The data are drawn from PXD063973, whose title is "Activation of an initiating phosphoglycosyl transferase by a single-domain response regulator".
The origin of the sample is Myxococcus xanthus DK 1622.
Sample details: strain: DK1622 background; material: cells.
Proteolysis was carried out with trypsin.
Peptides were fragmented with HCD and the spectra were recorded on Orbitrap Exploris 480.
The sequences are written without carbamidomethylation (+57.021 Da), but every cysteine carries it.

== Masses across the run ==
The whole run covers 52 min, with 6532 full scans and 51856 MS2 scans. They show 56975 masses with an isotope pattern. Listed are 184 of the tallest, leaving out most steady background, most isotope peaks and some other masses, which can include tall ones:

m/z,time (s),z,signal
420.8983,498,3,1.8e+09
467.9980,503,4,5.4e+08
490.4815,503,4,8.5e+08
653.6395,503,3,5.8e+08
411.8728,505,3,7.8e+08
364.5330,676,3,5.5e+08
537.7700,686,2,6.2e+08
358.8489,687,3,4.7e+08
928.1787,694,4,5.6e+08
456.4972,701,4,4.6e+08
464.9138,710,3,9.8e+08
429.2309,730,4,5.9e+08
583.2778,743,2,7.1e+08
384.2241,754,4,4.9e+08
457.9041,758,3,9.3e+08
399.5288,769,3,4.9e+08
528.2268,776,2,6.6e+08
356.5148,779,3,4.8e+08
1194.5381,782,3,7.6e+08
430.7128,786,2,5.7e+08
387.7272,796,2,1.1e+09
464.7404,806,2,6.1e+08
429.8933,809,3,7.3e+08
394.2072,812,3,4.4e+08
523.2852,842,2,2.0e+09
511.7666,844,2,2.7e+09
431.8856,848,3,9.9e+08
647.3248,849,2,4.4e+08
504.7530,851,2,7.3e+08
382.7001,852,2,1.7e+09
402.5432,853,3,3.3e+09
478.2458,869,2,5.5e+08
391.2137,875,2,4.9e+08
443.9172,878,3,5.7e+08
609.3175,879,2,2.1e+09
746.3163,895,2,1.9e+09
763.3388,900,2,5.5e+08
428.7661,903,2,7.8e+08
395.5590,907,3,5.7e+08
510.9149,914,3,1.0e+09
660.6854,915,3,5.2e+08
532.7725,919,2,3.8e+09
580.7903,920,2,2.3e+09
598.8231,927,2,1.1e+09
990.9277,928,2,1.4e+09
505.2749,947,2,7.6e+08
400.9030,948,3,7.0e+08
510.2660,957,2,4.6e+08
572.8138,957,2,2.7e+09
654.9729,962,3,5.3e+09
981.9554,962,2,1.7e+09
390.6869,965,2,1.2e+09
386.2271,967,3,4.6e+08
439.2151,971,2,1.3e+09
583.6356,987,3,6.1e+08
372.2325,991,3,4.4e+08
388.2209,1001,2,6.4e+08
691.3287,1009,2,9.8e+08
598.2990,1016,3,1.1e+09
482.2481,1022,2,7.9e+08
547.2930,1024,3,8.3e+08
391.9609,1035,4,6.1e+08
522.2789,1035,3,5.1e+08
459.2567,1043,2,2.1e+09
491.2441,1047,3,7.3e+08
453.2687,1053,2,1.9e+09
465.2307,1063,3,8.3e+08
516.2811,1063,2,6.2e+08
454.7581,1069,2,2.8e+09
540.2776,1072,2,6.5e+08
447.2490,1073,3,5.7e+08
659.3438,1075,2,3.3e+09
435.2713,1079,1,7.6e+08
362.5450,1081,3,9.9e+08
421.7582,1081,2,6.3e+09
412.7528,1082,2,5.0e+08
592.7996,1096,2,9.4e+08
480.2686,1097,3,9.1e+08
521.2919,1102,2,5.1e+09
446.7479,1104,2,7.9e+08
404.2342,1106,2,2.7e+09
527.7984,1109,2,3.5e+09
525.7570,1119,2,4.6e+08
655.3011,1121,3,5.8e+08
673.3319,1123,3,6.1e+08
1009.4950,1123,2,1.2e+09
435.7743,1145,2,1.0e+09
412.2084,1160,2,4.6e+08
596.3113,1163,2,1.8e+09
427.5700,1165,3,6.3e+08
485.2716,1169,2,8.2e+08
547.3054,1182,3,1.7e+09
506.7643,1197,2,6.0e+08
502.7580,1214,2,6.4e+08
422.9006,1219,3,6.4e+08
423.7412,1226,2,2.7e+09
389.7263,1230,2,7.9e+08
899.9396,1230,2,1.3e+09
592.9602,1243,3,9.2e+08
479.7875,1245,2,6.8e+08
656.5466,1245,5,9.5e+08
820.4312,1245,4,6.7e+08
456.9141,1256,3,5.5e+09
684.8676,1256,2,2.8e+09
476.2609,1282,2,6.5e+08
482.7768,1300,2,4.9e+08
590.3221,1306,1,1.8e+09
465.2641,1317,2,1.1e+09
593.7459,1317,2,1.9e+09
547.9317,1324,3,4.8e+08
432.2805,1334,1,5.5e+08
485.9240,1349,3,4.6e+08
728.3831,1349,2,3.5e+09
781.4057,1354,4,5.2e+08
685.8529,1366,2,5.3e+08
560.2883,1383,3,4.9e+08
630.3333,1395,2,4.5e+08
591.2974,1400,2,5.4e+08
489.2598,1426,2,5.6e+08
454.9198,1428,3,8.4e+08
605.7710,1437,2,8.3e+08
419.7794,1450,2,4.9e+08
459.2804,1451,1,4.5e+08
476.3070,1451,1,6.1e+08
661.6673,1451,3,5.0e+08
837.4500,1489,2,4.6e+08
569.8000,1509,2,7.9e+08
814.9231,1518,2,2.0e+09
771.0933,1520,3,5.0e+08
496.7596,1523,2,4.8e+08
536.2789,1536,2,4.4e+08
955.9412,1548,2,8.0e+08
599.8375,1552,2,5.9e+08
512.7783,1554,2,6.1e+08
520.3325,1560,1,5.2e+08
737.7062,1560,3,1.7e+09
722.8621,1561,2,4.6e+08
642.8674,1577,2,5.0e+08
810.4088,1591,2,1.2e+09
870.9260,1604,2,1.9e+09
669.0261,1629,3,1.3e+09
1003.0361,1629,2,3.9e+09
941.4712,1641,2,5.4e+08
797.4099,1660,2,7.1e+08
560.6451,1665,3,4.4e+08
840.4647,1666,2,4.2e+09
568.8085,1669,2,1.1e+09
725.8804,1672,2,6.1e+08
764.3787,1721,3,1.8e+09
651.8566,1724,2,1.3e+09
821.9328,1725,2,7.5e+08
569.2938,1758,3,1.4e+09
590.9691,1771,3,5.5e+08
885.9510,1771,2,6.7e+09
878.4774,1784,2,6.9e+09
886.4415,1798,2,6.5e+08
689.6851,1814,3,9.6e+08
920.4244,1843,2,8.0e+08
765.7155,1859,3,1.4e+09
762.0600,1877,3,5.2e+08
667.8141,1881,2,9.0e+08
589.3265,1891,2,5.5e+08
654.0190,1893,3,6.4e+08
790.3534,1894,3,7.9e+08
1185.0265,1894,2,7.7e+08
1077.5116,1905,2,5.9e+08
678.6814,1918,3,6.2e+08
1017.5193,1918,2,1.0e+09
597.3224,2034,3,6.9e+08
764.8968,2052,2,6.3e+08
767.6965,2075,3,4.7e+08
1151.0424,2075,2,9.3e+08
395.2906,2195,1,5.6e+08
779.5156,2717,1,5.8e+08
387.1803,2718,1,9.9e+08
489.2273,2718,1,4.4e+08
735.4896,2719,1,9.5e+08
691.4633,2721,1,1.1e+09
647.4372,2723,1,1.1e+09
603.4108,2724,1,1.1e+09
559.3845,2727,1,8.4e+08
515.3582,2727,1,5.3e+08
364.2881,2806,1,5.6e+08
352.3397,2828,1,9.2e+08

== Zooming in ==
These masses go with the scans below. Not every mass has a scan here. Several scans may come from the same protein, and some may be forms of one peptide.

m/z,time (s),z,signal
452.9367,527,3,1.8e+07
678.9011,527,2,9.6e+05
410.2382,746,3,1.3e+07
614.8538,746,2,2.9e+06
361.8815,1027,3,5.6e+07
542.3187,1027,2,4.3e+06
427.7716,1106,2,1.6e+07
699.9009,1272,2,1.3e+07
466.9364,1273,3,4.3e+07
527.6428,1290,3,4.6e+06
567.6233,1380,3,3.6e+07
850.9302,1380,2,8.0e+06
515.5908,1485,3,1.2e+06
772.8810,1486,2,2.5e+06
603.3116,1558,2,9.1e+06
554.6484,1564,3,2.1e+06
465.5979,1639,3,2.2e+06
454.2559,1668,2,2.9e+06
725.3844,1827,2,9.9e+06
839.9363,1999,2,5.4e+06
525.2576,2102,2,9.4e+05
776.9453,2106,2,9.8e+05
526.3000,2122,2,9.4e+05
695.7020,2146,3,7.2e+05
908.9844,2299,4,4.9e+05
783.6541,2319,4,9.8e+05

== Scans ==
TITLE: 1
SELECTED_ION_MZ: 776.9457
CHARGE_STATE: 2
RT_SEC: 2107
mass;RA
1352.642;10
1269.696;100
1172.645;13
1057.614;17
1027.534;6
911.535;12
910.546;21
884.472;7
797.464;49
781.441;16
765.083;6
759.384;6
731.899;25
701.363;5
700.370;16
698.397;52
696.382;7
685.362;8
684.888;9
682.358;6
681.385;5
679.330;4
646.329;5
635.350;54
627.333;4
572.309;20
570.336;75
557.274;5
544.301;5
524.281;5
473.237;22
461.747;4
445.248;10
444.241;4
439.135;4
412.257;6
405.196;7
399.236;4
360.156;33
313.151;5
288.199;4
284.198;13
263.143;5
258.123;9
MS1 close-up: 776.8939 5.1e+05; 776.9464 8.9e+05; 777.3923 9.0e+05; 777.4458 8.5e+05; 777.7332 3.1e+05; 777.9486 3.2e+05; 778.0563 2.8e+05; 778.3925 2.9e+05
First choice: ALVPDFLVQPGQLR, 99%
Ions assigned: b3 at 284.198, y2 at 288.199, internal PDF at 360.156, y7^2+ at 399.236, internal PDFL at 473.237, y5 at 570.336, internal PDFLV at 572.309, y11^2+ at 635.350, y12^2+ at 684.888, y6 at 698.397, internal PDFLVQ at 700.370, y7 at 797.464, y8 at 910.546, y9 at 1057.614, y10 at 1172.645, y11 at 1269.696

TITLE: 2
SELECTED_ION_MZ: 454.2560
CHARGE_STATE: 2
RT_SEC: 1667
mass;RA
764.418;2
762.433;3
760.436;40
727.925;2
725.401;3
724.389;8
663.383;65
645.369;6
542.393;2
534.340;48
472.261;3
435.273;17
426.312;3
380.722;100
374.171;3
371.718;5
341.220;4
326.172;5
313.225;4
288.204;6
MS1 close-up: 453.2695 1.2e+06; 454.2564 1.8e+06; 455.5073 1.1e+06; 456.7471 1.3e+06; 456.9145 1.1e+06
First choice: FPEVFIR, 99%
Ions assigned: y2 at 288.204, internal PEV at 326.172, y6-18^2+ at 371.718, b3 at 374.171, y6^2+ at 380.722, y3 at 435.273, y4 at 534.340, y5-18 at 645.369, y5 at 663.383, y6 at 760.436

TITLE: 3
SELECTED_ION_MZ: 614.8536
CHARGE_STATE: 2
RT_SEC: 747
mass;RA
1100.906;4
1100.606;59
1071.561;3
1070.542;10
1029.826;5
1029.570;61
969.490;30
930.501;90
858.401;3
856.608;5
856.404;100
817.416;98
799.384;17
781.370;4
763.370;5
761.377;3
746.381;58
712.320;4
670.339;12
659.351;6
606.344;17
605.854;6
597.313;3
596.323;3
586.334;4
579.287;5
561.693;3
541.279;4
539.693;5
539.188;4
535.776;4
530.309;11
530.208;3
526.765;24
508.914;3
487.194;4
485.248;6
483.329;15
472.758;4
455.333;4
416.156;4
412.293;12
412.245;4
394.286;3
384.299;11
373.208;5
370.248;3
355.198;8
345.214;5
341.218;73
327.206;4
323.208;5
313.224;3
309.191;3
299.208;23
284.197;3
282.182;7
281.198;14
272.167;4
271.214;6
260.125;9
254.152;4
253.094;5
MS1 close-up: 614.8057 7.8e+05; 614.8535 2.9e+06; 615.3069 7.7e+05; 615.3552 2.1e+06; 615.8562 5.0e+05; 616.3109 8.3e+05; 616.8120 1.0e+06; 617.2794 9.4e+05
First choice: KAVLASEQNLR, 99%
Ions assigned: a3 at 271.214, b3-18 at 281.198, b3-17 at 282.182, internal AVL at 284.197, b3 at 299.208, a4 at 384.299, b4-18 at 394.286, b4 at 412.293, a5 at 455.333, b5 at 483.329, y4 at 530.309, precursor-18^2+ at 605.854, precursor-17^2+ at 606.344, y5 at 659.351, y6 at 746.381, y7 at 817.416, y8 at 930.501, y9 at 1029.570, y10 at 1100.606
Probably co-isolated: ASTLGEEEAPPK, 2+, precursor 614.81. Ions: b3 at 260.125, y3 at 341.218, b4 at 373.208, y6 at 670.339, y7 at 799.384, y8 at 856.404, y9 at 969.490, y10 at 1070.542

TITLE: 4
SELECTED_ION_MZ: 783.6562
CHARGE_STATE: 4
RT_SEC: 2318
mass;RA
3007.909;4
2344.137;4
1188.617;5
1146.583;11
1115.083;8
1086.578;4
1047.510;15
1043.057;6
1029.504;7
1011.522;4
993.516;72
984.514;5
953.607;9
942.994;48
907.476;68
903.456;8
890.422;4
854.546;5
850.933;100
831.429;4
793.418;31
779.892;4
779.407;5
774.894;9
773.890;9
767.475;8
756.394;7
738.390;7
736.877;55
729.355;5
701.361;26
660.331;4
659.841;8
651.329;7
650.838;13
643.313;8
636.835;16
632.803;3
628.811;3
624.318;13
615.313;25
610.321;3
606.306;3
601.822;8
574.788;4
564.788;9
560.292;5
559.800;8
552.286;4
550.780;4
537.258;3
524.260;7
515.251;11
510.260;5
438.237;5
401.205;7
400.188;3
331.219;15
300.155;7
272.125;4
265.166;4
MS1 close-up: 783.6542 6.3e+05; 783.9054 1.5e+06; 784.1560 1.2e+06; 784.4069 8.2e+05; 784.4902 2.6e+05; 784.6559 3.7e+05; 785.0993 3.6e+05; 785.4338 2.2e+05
First choice: VGDQDKLFGSVTALDIAEAVAAEGQSIDRR, 99%
Ions assigned: b3 at 272.125, internal ALD at 300.155, y2 at 331.219, b4 at 400.188, internal TALD at 401.205, b10-18^2+ at 515.251, b10^2+ at 524.260, b11-18^2+ at 564.788, b12-18^2+ at 615.313, b12^2+ at 624.318, y12^2+ at 636.835, b6 at 643.313, b13-18^2+ at 650.838, b13-17^2+ at 651.329, b13^2+ at 659.841, y13^2+ at 701.361, y14^2+ at 736.877, b7-18 at 738.390, b7 at 756.394, b15^2+ at 773.890, precursor-17^4+ at 779.407, y15^2+ at 793.418, y16^2+ at 850.933, b8 at 903.456, y17^2+ at 907.476, y18^2+ at 942.994, y19-18^2+ at 984.514, y19^2+ at 993.516, y29^3+ at 1011.522, b10-18 at 1029.504, y20^2+ at 1043.057, b10 at 1047.510, b22^2+ at 1086.578, y22^2+ at 1115.083, b11 at 1146.583, y23^2+ at 1188.617

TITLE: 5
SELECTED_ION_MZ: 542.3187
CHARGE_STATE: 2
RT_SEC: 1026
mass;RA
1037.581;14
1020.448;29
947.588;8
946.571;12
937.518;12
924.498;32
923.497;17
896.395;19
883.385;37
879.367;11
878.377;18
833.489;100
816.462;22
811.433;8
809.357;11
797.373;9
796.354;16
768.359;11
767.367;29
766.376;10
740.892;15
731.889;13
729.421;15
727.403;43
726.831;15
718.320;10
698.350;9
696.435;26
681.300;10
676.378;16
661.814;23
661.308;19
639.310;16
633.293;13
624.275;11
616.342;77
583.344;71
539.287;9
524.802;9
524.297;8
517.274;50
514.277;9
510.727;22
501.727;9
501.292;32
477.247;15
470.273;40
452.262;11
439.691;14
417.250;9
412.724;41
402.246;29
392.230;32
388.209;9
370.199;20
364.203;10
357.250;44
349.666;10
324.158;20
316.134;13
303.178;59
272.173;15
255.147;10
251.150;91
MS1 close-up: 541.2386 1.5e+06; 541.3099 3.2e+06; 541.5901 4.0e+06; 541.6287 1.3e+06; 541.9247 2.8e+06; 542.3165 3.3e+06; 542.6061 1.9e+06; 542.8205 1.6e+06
First choice: HIHLPEPIK, 99%
Ions assigned: b2 at 251.150, y3 at 357.250, b3-18 at 370.199, b3 at 388.209, b7^2+ at 412.724, y7^2+ at 417.250, internal HLPE at 477.247, b4 at 501.292, y5 at 583.344, y6 at 696.435, y7-17 at 816.462, y7 at 833.489, b8 at 937.518, y8 at 946.571
Probably co-isolated: GLMTTVHSYTNDQR, 3+, precursor 541.59. Ions: y2 at 303.178, y5 at 633.293, y6 at 796.354, y7 at 883.385, y8 at 1020.448

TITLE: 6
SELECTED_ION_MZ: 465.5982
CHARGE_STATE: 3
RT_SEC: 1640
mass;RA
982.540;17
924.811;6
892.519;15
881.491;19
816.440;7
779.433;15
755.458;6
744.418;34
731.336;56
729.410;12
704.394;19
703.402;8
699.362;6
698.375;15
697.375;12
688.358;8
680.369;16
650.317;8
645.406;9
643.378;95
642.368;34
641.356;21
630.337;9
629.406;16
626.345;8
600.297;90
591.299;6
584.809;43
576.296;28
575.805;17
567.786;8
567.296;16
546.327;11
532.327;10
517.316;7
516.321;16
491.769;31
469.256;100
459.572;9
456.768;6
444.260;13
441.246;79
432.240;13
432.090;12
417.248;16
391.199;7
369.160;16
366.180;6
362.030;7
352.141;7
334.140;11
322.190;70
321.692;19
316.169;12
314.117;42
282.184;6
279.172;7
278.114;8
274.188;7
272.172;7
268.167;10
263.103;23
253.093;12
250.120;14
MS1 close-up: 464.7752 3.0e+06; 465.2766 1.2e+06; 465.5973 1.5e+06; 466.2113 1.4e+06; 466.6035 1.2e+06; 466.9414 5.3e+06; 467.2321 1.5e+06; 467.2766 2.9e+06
First choice: LIWTHDLVLER, 99%
Ions assigned: internal HDL at 366.180, y3 at 417.248, y7-18^2+ at 432.240, y7^2+ at 441.246, y8^2+ at 491.769, y4 at 516.321, b9^2+ at 546.327, y9-18^2+ at 575.805, y9-17^2+ at 576.296, y9^2+ at 584.809, y5 at 629.406, y10^2+ at 641.356, y6 at 744.418, y7 at 881.491, y8 at 982.540

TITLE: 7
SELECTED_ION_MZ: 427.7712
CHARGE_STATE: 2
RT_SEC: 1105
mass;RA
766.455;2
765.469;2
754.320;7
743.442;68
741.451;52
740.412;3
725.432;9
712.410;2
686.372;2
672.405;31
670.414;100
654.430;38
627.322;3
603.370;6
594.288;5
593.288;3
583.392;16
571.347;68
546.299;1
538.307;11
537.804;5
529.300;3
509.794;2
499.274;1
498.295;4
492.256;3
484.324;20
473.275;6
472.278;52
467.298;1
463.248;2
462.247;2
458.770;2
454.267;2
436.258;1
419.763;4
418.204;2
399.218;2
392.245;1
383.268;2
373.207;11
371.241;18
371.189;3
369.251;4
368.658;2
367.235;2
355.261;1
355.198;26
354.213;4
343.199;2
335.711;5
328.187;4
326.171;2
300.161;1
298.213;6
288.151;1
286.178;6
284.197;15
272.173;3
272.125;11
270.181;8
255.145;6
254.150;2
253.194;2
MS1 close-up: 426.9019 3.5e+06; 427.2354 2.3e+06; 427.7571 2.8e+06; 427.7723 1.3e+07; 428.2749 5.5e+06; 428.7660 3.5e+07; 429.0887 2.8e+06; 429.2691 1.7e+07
First choice: LAVVVEPK, 99%
Ions assigned: internal AVV at 270.181, b3 at 284.197, y5^2+ at 286.178, internal VVV at 298.213, internal VEP at 326.171, internal VVE at 328.187, y6^2+ at 335.711, y3-18 at 355.198, internal AVVV at 369.251, y3 at 373.207, b4 at 383.268, y4-18 at 454.267, y4 at 472.278, y5 at 571.347, y6 at 670.414, y7 at 741.451
Probably co-isolated: AEAVLPVR, 2+, precursor 427.76. Ions: b3 at 272.125, y3 at 371.241, y4 at 484.324, y5 at 583.392, y6 at 654.430

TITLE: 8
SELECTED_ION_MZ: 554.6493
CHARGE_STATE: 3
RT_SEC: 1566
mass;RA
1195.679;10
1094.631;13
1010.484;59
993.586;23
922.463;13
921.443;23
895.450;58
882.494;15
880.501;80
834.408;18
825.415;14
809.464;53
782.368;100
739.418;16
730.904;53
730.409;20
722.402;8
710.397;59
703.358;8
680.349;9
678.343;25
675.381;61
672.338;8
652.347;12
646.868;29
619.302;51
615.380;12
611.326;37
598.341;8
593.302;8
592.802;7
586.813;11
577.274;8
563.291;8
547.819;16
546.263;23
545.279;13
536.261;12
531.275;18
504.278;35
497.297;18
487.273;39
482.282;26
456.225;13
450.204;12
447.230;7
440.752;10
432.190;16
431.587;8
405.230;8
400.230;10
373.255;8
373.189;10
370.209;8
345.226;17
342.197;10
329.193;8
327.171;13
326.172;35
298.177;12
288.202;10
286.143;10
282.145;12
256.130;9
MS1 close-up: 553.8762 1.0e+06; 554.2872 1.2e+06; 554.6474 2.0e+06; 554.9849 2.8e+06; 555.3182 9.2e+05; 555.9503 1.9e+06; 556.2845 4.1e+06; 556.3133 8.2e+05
First choice: ALQGPTTLAVVEHGLR, 99%
Ions assigned: internal GPT at 256.130, y2 at 288.202, y3 at 345.226, b4 at 370.209, y7^2+ at 405.230, y8^2+ at 440.752, y4 at 482.282, y9^2+ at 497.297, y10^2+ at 547.819, y11^2+ at 598.341, y5 at 611.326, y12^2+ at 646.868, y13^2+ at 675.381, y6 at 710.397, y14-18^2+ at 730.409, y14-17^2+ at 730.904, y14^2+ at 739.418, y7 at 809.464, y8 at 880.501, y9 at 993.586, y10 at 1094.631, y11 at 1195.679

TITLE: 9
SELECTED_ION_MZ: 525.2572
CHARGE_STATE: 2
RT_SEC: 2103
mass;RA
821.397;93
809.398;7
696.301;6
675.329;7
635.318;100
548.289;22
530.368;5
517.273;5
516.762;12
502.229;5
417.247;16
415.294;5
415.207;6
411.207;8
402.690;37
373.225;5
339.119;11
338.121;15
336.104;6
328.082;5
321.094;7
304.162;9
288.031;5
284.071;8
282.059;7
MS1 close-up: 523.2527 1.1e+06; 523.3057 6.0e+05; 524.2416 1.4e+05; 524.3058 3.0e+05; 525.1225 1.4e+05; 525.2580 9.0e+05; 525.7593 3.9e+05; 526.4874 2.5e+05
First choice: DLWSMLER, 99%
Ions assigned: y2 at 304.162, y6-17^2+ at 402.690, y6^2+ at 411.207, y3 at 417.247, b4 at 502.229, y4 at 548.289, y5 at 635.318, y6 at 821.397

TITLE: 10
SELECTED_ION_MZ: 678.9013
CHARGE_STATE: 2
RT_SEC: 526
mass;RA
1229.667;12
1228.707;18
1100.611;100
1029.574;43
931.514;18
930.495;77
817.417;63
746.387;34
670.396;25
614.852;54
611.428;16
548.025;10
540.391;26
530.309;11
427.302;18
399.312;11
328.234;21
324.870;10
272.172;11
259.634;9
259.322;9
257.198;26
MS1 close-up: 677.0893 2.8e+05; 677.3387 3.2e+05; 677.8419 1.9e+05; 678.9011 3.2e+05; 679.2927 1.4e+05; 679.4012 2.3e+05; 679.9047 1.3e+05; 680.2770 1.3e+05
Relative to scan 3, the neutral mass is about 128.10 Da heavier. Shared peaks include scan 3's y4, y6, y7, y8, y9 and y10. Moved by the same mass: scan 3's b3 to 427.302 (b4 here), b4 to 540.391 (b5 here), b5 to 611.428 (b6 here).
First choice: KKAVLASEQNLR, 99%
Ions assigned: b2 at 257.198, b3 at 328.234, a4 at 399.312, b4 at 427.302, y4 at 530.309, b5 at 540.391, b6 at 611.428, y11^2+ at 614.852, precursor-17^2+ at 670.396, y6 at 746.387, y7 at 817.417, y8 at 930.495, y9 at 1029.574, y10 at 1100.611, y11 at 1228.707

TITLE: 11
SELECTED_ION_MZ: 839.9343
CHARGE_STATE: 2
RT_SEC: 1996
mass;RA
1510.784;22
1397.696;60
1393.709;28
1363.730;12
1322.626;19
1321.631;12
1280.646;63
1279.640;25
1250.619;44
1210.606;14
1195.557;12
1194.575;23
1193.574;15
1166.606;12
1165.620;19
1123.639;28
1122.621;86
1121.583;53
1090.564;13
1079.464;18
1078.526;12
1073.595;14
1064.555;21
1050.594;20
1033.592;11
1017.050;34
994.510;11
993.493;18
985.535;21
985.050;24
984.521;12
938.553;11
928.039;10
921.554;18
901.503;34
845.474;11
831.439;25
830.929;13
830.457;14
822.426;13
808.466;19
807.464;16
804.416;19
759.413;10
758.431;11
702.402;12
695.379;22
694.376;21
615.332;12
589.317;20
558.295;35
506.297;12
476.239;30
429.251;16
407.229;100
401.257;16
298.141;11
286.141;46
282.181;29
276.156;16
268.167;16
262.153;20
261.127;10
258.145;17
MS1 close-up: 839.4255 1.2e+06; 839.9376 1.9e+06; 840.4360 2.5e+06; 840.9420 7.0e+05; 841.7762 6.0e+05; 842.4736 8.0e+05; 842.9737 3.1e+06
First choice: APIFEGYAQLIAEEK, 99%
Ions assigned: y2-18 at 258.145, y2 at 276.156, b3 at 282.181, a4 at 401.257, y7-17^2+ at 407.229, b4 at 429.251, y4 at 476.239, b5 at 558.295, y5 at 589.317, y6 at 702.402, y14^2+ at 804.416, y7 at 830.457, precursor-18^2+ at 830.929, precursor-17^2+ at 831.439, y8 at 901.503, y9 at 1064.555, b10 at 1090.564, y10 at 1121.583, y11 at 1250.619, y12 at 1397.696, y13 at 1510.784

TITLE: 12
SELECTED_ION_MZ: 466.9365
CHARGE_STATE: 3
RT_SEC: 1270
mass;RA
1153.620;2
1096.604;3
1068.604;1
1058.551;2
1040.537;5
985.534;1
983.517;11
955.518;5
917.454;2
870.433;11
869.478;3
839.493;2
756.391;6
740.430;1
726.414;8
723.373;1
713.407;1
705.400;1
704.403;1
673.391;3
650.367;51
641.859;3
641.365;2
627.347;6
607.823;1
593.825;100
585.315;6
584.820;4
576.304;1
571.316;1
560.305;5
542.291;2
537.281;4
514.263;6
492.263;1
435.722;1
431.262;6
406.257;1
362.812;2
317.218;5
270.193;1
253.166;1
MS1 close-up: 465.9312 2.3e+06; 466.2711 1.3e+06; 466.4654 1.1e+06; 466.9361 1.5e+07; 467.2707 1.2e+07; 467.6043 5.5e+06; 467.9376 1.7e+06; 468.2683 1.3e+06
First choice: VILREDIENLGK, 99%
Ions assigned: internal LR at 270.193, y3 at 317.218, y4 at 431.262, internal LRED at 514.263, y9^2+ at 537.281, y5-18 at 542.291, y5 at 560.305, y10-18^2+ at 584.820, y10-17^2+ at 585.315, y10^2+ at 593.825, y11-18^2+ at 641.365, y11-17^2+ at 641.859, y11^2+ at 650.367, y6 at 673.391, b6 at 726.414, b7 at 839.493, y8 at 917.454

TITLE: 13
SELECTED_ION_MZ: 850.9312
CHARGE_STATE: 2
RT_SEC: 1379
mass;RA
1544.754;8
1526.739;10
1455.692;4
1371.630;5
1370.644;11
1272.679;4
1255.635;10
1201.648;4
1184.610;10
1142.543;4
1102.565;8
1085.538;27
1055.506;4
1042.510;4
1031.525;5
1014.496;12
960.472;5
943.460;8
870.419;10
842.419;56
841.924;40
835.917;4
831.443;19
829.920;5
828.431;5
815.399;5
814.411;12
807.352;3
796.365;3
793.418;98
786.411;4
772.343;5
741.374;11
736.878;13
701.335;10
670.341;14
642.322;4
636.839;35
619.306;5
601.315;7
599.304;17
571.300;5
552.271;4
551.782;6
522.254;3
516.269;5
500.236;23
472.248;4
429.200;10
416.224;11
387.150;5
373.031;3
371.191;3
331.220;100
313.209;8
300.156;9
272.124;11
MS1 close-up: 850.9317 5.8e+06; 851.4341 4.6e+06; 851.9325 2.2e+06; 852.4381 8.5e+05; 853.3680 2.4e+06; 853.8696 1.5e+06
Against scan 4, the neutral mass is about 1430.75 Da lighter. Shared peaks include that scan's y2, y12^2+, y14^2+ and y15^2+.
First choice: DIAEAVAAEGQSIDRR, 99%
Ions assigned: internal AEA at 272.124, b3 at 300.156, y2-18 at 313.209, y2 at 331.220, internal AEAV at 371.191, b4 at 429.200, b5 at 500.236, y9^2+ at 516.269, y10^2+ at 551.782, b6 at 599.304, y11^2+ at 601.315, y12^2+ at 636.839, b7 at 670.341, y14^2+ at 736.878, b8 at 741.374, y15^2+ at 793.418, y7-17 at 814.411, y7 at 831.443, precursor-18^2+ at 841.924, precursor-17^2+ at 842.419, b9 at 870.419, y8-17 at 943.460, y8 at 960.472, y9-17 at 1014.496, y9 at 1031.525, b11 at 1055.506, y10-17 at 1085.538, y10 at 1102.565, b12 at 1142.543, y11-17 at 1184.610, y11 at 1201.648, b13 at 1255.635, y12 at 1272.679, b14 at 1370.644, y14-17 at 1455.692, b15 at 1526.739

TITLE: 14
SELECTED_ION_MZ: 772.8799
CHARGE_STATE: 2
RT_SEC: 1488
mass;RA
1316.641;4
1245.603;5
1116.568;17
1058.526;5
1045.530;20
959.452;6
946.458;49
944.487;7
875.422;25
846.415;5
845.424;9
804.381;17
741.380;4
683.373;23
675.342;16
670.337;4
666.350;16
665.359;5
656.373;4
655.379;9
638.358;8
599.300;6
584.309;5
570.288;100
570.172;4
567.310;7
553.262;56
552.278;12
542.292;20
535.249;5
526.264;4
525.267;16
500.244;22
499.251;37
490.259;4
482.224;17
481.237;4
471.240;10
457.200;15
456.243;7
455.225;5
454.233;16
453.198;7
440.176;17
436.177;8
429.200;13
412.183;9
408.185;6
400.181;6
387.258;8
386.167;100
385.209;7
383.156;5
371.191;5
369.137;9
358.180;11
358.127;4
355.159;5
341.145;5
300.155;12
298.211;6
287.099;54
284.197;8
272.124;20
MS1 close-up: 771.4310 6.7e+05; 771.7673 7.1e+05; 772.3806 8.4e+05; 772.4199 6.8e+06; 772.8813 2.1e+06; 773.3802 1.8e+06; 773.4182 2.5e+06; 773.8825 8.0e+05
Relative to scan 13, the neutral mass is about 156.10 Da lighter. The peaks in common include scan 13's b3, b4, b5, b6, b7 and b8. Moved by the same mass: scan 13's y7 to 675.342 (y6 here), y8 to 804.381 (y7 here), y9 to 875.422 (y8 here), y10 to 946.458 (y9 here), y11 to 1045.530 (y10 here).
First choice: DIAEAVAAEGQSIDR, 99%
Ions assigned: internal AEA at 272.124, b3 at 300.155, internal AEAV at 371.191, internal IAEA at 385.209, internal AEGQ at 386.167, b4 at 429.200, b5-18 at 482.224, y4 at 490.259, b5 at 500.244, b6 at 599.300, b7 at 670.337, y6 at 675.342, b8 at 741.380, y7 at 804.381, y8 at 875.422, y9 at 946.458, y10 at 1045.530, y11 at 1116.568, y12 at 1245.603, y13 at 1316.641

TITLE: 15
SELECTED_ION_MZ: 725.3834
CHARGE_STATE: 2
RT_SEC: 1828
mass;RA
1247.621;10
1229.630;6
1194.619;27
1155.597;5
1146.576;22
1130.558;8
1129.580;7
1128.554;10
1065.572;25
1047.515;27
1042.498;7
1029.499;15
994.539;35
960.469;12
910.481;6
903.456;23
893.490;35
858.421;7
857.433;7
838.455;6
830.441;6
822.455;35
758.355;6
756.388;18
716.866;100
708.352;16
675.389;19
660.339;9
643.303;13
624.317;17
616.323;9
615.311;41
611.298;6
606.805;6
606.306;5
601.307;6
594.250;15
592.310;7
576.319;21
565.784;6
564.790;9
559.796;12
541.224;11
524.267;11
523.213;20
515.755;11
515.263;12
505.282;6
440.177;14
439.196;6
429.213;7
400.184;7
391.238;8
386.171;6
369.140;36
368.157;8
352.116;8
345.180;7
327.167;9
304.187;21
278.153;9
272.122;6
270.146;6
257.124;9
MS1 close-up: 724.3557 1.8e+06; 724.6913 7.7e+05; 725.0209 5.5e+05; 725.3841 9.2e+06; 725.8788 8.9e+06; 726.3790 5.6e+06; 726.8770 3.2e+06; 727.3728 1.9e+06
Relative to scan 4, the neutral mass is about 1681.84 Da lighter. The peaks in common include scan 4's b4, b6, b7, b8, b10, b10^2+, b11 and b12^2+.
First choice: VGDQDKLFGSVTAL, 99%
Ions assigned: b3 at 272.122, y3 at 304.187, internal GSVT at 345.180, b4 at 400.184, b10-18^2+ at 515.263, b10-17^2+ at 515.755, b10^2+ at 524.267, b11-18^2+ at 564.790, b12-18^2+ at 615.311, b12^2+ at 624.317, b6 at 643.303, precursor-17^2+ at 716.866, b7 at 756.388, b8 at 903.456, b9 at 960.469, b10-18 at 1029.499, b10 at 1047.515, b11-18 at 1128.554, b11 at 1146.576, b12-18 at 1229.630, b12 at 1247.621

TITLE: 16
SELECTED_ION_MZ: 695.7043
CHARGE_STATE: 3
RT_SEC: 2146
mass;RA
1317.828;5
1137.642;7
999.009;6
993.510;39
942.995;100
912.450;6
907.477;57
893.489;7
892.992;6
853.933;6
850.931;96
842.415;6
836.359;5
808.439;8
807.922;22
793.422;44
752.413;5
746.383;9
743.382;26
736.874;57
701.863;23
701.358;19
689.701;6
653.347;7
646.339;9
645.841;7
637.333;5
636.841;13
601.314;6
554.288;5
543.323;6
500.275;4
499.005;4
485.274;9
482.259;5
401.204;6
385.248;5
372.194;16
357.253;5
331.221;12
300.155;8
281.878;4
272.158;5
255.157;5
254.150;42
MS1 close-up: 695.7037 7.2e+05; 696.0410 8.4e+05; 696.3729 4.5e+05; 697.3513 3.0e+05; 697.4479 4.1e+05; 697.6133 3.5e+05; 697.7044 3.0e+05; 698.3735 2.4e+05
Relative to scan 13, this peptide measures about 384.24 Da heavier. Shared peaks include that scan's y2, y11^2+, y12^2+, y14^2+ and y15^2+.
First choice: VTALDIAEAVAAEGQSIDRR, 99%
Ions assigned: b3-18 at 254.150, b3 at 272.158, internal ALD at 300.155, y2 at 331.221, a4 at 357.253, b4 at 385.248, internal TALD at 401.204, b5-18 at 482.259, b5 at 500.275, y11^2+ at 601.314, y12^2+ at 636.841, precursor-18^3+ at 689.701, y13^2+ at 701.358, y13^2+ isotope at 701.863, y14^2+ at 736.874, y15^2+ at 793.422, y16-17^2+ at 842.415, y16^2+ at 850.931, y17^2+ at 907.477, y18^2+ at 942.995, y19^2+ at 993.510

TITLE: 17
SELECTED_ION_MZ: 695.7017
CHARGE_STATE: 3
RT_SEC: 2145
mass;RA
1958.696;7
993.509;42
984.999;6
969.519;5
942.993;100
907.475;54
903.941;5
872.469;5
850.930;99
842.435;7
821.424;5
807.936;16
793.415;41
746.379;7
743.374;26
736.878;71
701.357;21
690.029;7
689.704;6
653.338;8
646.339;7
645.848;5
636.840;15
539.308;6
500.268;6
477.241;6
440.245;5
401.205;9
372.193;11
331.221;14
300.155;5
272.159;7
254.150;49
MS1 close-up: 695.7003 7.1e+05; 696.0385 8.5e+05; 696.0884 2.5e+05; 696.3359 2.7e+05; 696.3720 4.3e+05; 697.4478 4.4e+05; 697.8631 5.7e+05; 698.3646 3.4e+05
The same precursor as scan 16 and at about the same time. The peaks in common include that scan's y12^2+, y13^2+, y14^2+, y15^2+, y16^2+, y17^2+, y18^2+ and y19^2+.
First choice: VTALDIAEAVAAEGQSIDRR, 90%
Ions assigned: b3-18 at 254.150, b3 at 272.159, internal ALD at 300.155, y2 at 331.221, internal TALD at 401.205, b5 at 500.268, y12^2+ at 636.840, precursor-18^3+ at 689.704, precursor-17^3+ at 690.029, y13^2+ at 701.357, y14^2+ at 736.878, y15^2+ at 793.415, y16^2+ at 850.930, y17^2+ at 907.475, y18^2+ at 942.993, y19-17^2+ at 984.999, y19^2+ at 993.509

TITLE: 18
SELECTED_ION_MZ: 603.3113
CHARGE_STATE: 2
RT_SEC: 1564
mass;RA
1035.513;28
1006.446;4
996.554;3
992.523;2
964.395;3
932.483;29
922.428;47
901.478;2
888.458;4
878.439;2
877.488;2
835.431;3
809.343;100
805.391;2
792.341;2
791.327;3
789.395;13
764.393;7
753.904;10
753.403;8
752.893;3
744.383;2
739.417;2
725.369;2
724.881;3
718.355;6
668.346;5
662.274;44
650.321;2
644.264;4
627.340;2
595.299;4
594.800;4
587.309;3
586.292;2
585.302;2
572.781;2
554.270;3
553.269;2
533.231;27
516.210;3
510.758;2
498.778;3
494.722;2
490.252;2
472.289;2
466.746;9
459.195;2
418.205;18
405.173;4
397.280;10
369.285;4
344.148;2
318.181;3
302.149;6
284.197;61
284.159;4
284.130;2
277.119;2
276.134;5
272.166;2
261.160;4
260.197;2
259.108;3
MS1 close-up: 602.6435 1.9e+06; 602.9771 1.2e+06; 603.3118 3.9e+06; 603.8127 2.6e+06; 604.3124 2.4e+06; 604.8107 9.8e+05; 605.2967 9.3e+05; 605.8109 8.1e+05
First choice: AVLLFEN[Deamidated]GDAR, 99%
Ions assigned: internal FE-18 at 259.108, internal LF at 261.160, internal FE at 277.119, b3 at 284.197, a4 at 369.285, b4 at 397.280, y7^2+ at 405.173, y4 at 418.205, y5-17 at 516.210, y5 at 533.231, precursor-17^2+ at 594.800, precursor-17^2+ isotope at 595.299, y6-18 at 644.264, y6 at 662.274, y7-18 at 791.327, y7 at 809.343, y8 at 922.428, y9 at 1035.513

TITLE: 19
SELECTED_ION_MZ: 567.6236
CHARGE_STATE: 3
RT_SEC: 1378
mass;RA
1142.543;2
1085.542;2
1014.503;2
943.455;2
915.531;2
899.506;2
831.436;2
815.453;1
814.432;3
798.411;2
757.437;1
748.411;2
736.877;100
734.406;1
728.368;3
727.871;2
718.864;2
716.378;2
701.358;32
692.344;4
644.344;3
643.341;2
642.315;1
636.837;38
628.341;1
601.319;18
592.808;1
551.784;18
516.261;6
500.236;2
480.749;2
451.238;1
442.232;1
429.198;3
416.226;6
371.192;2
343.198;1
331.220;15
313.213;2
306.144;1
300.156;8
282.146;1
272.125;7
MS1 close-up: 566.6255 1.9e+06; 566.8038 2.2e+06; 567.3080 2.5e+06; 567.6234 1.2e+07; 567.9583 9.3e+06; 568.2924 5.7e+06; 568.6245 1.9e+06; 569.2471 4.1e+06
Same neutral mass as scan 13, in a different charge state and at about the same time. The peaks in common include scan 13's b12, y2, y7, y9^2+, y10^2+, y11^2+, y12^2+ and y14^2+.
First choice: DIAEAVAAEGQSIDRR, 99%
Ions assigned: internal AEA at 272.125, b3-18 at 282.146, b3 at 300.156, y2 at 331.220, internal AEAV at 371.192, y7^2+ at 416.226, b4 at 429.198, y8^2+ at 480.749, b5 at 500.236, y9^2+ at 516.261, y10^2+ at 551.784, y11-17^2+ at 592.808, y11^2+ at 601.319, y12^2+ at 636.837, y13^2+ at 701.358, y14-18^2+ at 727.871, y14-17^2+ at 728.368, y14^2+ at 736.877, y7 at 831.436, y8-17 at 943.455, y9-17 at 1014.503, y10-17 at 1085.542, b12 at 1142.543

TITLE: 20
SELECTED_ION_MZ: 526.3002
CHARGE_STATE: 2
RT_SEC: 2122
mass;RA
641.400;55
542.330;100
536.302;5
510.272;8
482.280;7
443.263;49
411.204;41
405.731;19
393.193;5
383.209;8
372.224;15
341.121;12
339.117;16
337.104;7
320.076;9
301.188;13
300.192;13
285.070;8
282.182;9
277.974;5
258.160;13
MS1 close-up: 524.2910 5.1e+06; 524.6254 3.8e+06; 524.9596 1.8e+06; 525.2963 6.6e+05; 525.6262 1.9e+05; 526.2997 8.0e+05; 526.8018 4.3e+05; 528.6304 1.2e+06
First choice: [Gln->pyro-Glu]-QLWVVAAGPK, 99%
Ions assigned: y3 at 301.188, y4 at 372.224, a3 at 383.209, b3-18 at 393.193, y8-17^2+ at 405.731, b3 at 411.204, y5 at 443.263, a4 at 482.280, b4 at 510.272, y6 at 542.330, y7 at 641.400

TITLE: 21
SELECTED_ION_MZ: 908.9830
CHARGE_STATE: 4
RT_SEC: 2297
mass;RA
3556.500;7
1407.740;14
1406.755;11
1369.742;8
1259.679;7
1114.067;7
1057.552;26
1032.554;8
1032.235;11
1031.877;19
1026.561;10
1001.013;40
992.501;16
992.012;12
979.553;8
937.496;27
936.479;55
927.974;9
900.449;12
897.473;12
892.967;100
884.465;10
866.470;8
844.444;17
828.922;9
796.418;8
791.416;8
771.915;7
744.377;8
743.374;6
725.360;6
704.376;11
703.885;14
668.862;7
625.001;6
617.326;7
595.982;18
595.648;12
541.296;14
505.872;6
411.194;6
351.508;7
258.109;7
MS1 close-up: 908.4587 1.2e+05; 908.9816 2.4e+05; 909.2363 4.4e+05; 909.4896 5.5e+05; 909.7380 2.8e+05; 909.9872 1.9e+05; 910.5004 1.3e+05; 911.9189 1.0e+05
First choice: GLIQEPSATPLLDALLESPPPEAALRPTEAHVDGK, 90%
Ions assigned: internal QE at 258.109, b5 at 541.296, y17^3+ at 595.648, y17^3+ isotope at 595.982, b8 at 796.418, y16^2+ at 844.444, y17-17^2+ at 884.465, y17^2+ at 892.967, b9 at 897.473, y18-17^2+ at 927.974, y18^2+ at 936.479, y19-18^2+ at 992.012, y19-17^2+ at 992.501, y19^2+ at 1001.013, y20^2+ at 1057.552, y21^2+ at 1114.067, b14 at 1406.755

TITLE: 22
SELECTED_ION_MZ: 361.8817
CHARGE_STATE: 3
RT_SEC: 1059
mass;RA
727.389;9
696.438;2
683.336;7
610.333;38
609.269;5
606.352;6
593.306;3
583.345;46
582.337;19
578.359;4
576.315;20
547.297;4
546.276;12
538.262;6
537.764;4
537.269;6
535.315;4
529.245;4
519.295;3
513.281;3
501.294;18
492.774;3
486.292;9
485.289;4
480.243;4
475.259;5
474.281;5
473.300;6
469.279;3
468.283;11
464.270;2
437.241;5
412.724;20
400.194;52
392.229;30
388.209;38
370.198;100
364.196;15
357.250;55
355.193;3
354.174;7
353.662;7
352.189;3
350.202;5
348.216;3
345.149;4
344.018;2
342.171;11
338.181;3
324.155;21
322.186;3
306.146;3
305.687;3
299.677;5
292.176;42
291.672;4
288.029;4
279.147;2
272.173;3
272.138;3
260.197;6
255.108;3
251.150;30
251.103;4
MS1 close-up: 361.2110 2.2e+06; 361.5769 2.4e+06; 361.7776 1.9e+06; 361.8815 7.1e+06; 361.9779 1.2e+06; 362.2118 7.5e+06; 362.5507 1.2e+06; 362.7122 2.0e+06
The same neutral mass as scan 5, at another charge. The peaks in common include scan 5's b2, b3, b4, b7^2+, y3 and y5.
First choice: HIHLPEPIK, 99%
Ions assigned: b2 at 251.150, y2 at 260.197, y5^2+ at 292.176, b5^2+ at 299.677, internal PEP-18 at 306.146, internal PEP at 324.155, b6-18^2+ at 355.193, y3 at 357.250, b6^2+ at 364.196, b3-18 at 370.198, b3 at 388.209, b7^2+ at 412.724, internal LPEP at 437.241, y4-18 at 468.283, a4 at 473.300, y4 at 486.292, b4 at 501.294, y5 at 583.345, b6 at 727.389

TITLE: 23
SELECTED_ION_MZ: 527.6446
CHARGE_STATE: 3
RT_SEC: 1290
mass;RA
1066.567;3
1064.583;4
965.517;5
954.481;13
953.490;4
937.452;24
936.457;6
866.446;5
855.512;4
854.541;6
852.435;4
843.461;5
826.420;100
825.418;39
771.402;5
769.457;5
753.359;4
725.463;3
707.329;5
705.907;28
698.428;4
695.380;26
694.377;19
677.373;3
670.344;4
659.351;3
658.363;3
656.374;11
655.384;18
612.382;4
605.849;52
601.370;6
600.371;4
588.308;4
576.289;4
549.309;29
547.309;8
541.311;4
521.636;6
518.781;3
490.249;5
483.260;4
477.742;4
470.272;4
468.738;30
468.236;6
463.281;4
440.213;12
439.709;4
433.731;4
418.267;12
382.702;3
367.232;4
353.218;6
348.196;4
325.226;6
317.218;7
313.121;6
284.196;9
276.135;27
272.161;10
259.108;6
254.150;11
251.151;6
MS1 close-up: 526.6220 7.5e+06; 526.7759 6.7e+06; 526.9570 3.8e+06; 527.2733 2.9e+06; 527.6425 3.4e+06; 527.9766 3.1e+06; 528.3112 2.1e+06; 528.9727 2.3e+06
First choice: GLTVLGDRAPAANVVK, 99%
Ions assigned: b3-18 at 254.150, b3 at 272.161, b4-18 at 353.218, y9^2+ at 463.281, precursor-18^3+ at 521.636, y11^2+ at 549.309, y6 at 601.370, y12^2+ at 605.849, y13^2+ at 655.384, y7 at 698.428, y14^2+ at 705.907, y8 at 769.457
Probably co-isolated: VQMFETGIK, 2+, precursor 526.78. Ions: y3 at 317.218, y4 at 418.267, y5 at 547.309, y6 at 694.377, y7 at 825.418

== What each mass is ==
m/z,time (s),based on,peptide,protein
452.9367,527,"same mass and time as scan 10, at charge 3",KKAVLASEQNLR,rplI
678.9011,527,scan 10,KKAVLASEQNLR,rplI
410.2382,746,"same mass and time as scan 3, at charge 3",KAVLASEQNLR,rplI
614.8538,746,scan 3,KAVLASEQNLR,rplI
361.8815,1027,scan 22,HIHLPEPIK,rplI
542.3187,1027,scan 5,HIHLPEPIK,rplI
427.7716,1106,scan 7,LAVVVEPK,DUF6484 domain-containing protein (Q1DFK9)
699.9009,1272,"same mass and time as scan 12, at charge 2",VILREDIENLGK,rplI
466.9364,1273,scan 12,VILREDIENLGK,rplI
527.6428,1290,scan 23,GLTVLGDRAPAANVVK,3-hydroxyisobutyrate dehydrogenase family protein (Q1D363)
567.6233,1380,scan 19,DIAEAVAAEGQSIDRR,rplI
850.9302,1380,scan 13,DIAEAVAAEGQSIDRR,rplI
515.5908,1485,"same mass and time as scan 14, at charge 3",DIAEAVAAEGQSIDR,rplI
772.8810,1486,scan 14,DIAEAVAAEGQSIDR,rplI
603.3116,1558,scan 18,AVLLFEN[Deamidated]GDAR,DUF6484 domain-containing protein (Q1DFK9)
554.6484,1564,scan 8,ALQGPTTLAVVEHGLR,Novel STAND NTPase 3 domain-containing protein (Q1DB21)
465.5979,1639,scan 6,LIWTHDLVLER,Novel STAND NTPase 3 domain-containing protein (Q1DB21)
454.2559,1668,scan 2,FPEVFIR,Novel STAND NTPase 3 domain-containing protein (Q1DB21)
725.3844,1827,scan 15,VGDQDKLFGSVTAL,rplI
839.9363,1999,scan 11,APIFEGYAQLIAEEK,3-hydroxyisobutyrate dehydrogenase family protein (Q1D363)
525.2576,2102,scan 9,DLWSMLER,Novel STAND NTPase 3 domain-containing protein (Q1DB21)
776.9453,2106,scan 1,ALVPDFLVQPGQLR,Novel STAND NTPase 3 domain-containing protein (Q1DB21)
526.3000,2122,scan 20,[Gln->pyro-Glu]-QLWVVAAGPK,3-hydroxyisobutyrate dehydrogenase family protein (Q1D363)
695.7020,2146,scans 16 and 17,VTALDIAEAVAAEGQSIDRR,rplI
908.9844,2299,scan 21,GLIQEPSATPLLDALLESPPPEAALRPTEAHVDGK,DUF6484 domain-containing protein (Q1DFK9)
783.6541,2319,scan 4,VGDQDKLFGSVTALDIAEAVAAEGQSIDRR,rplI

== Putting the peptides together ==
- Scans 1, 2, 6, 8 and 9: 5 peptides of Novel STAND NTPase 3 domain-containing protein (MXAN_1907, Q1DB21). These scans cover residues 419-432, 579-586, 714-736 and 1191-1201 of its 1260 residues.
- Scans 3, 4, 5, 10, 12, 13, 14, 15, 16, 17, 19 and 22: 9 peptides of Large ribosomal subunit protein bL9 (rplI, Q1D289). These scans cover residues 3-14, 34-45 and 83-121 of its 147 residues.
- Scans 7, 18 and 21: 3 peptides of DUF6484 domain-containing protein (MXAN_0284, Q1DFK9). These scans cover residues 53-60, 72-82 and 88-122 of its 174 residues.
- Scans 11, 20 and 23: 3 peptides of 3-hydroxyisobutyrate dehydrogenase family protein (MXAN_4748, Q1D363). These scans cover residues 131-140, 156-171 and 213-227 of its 296 residues.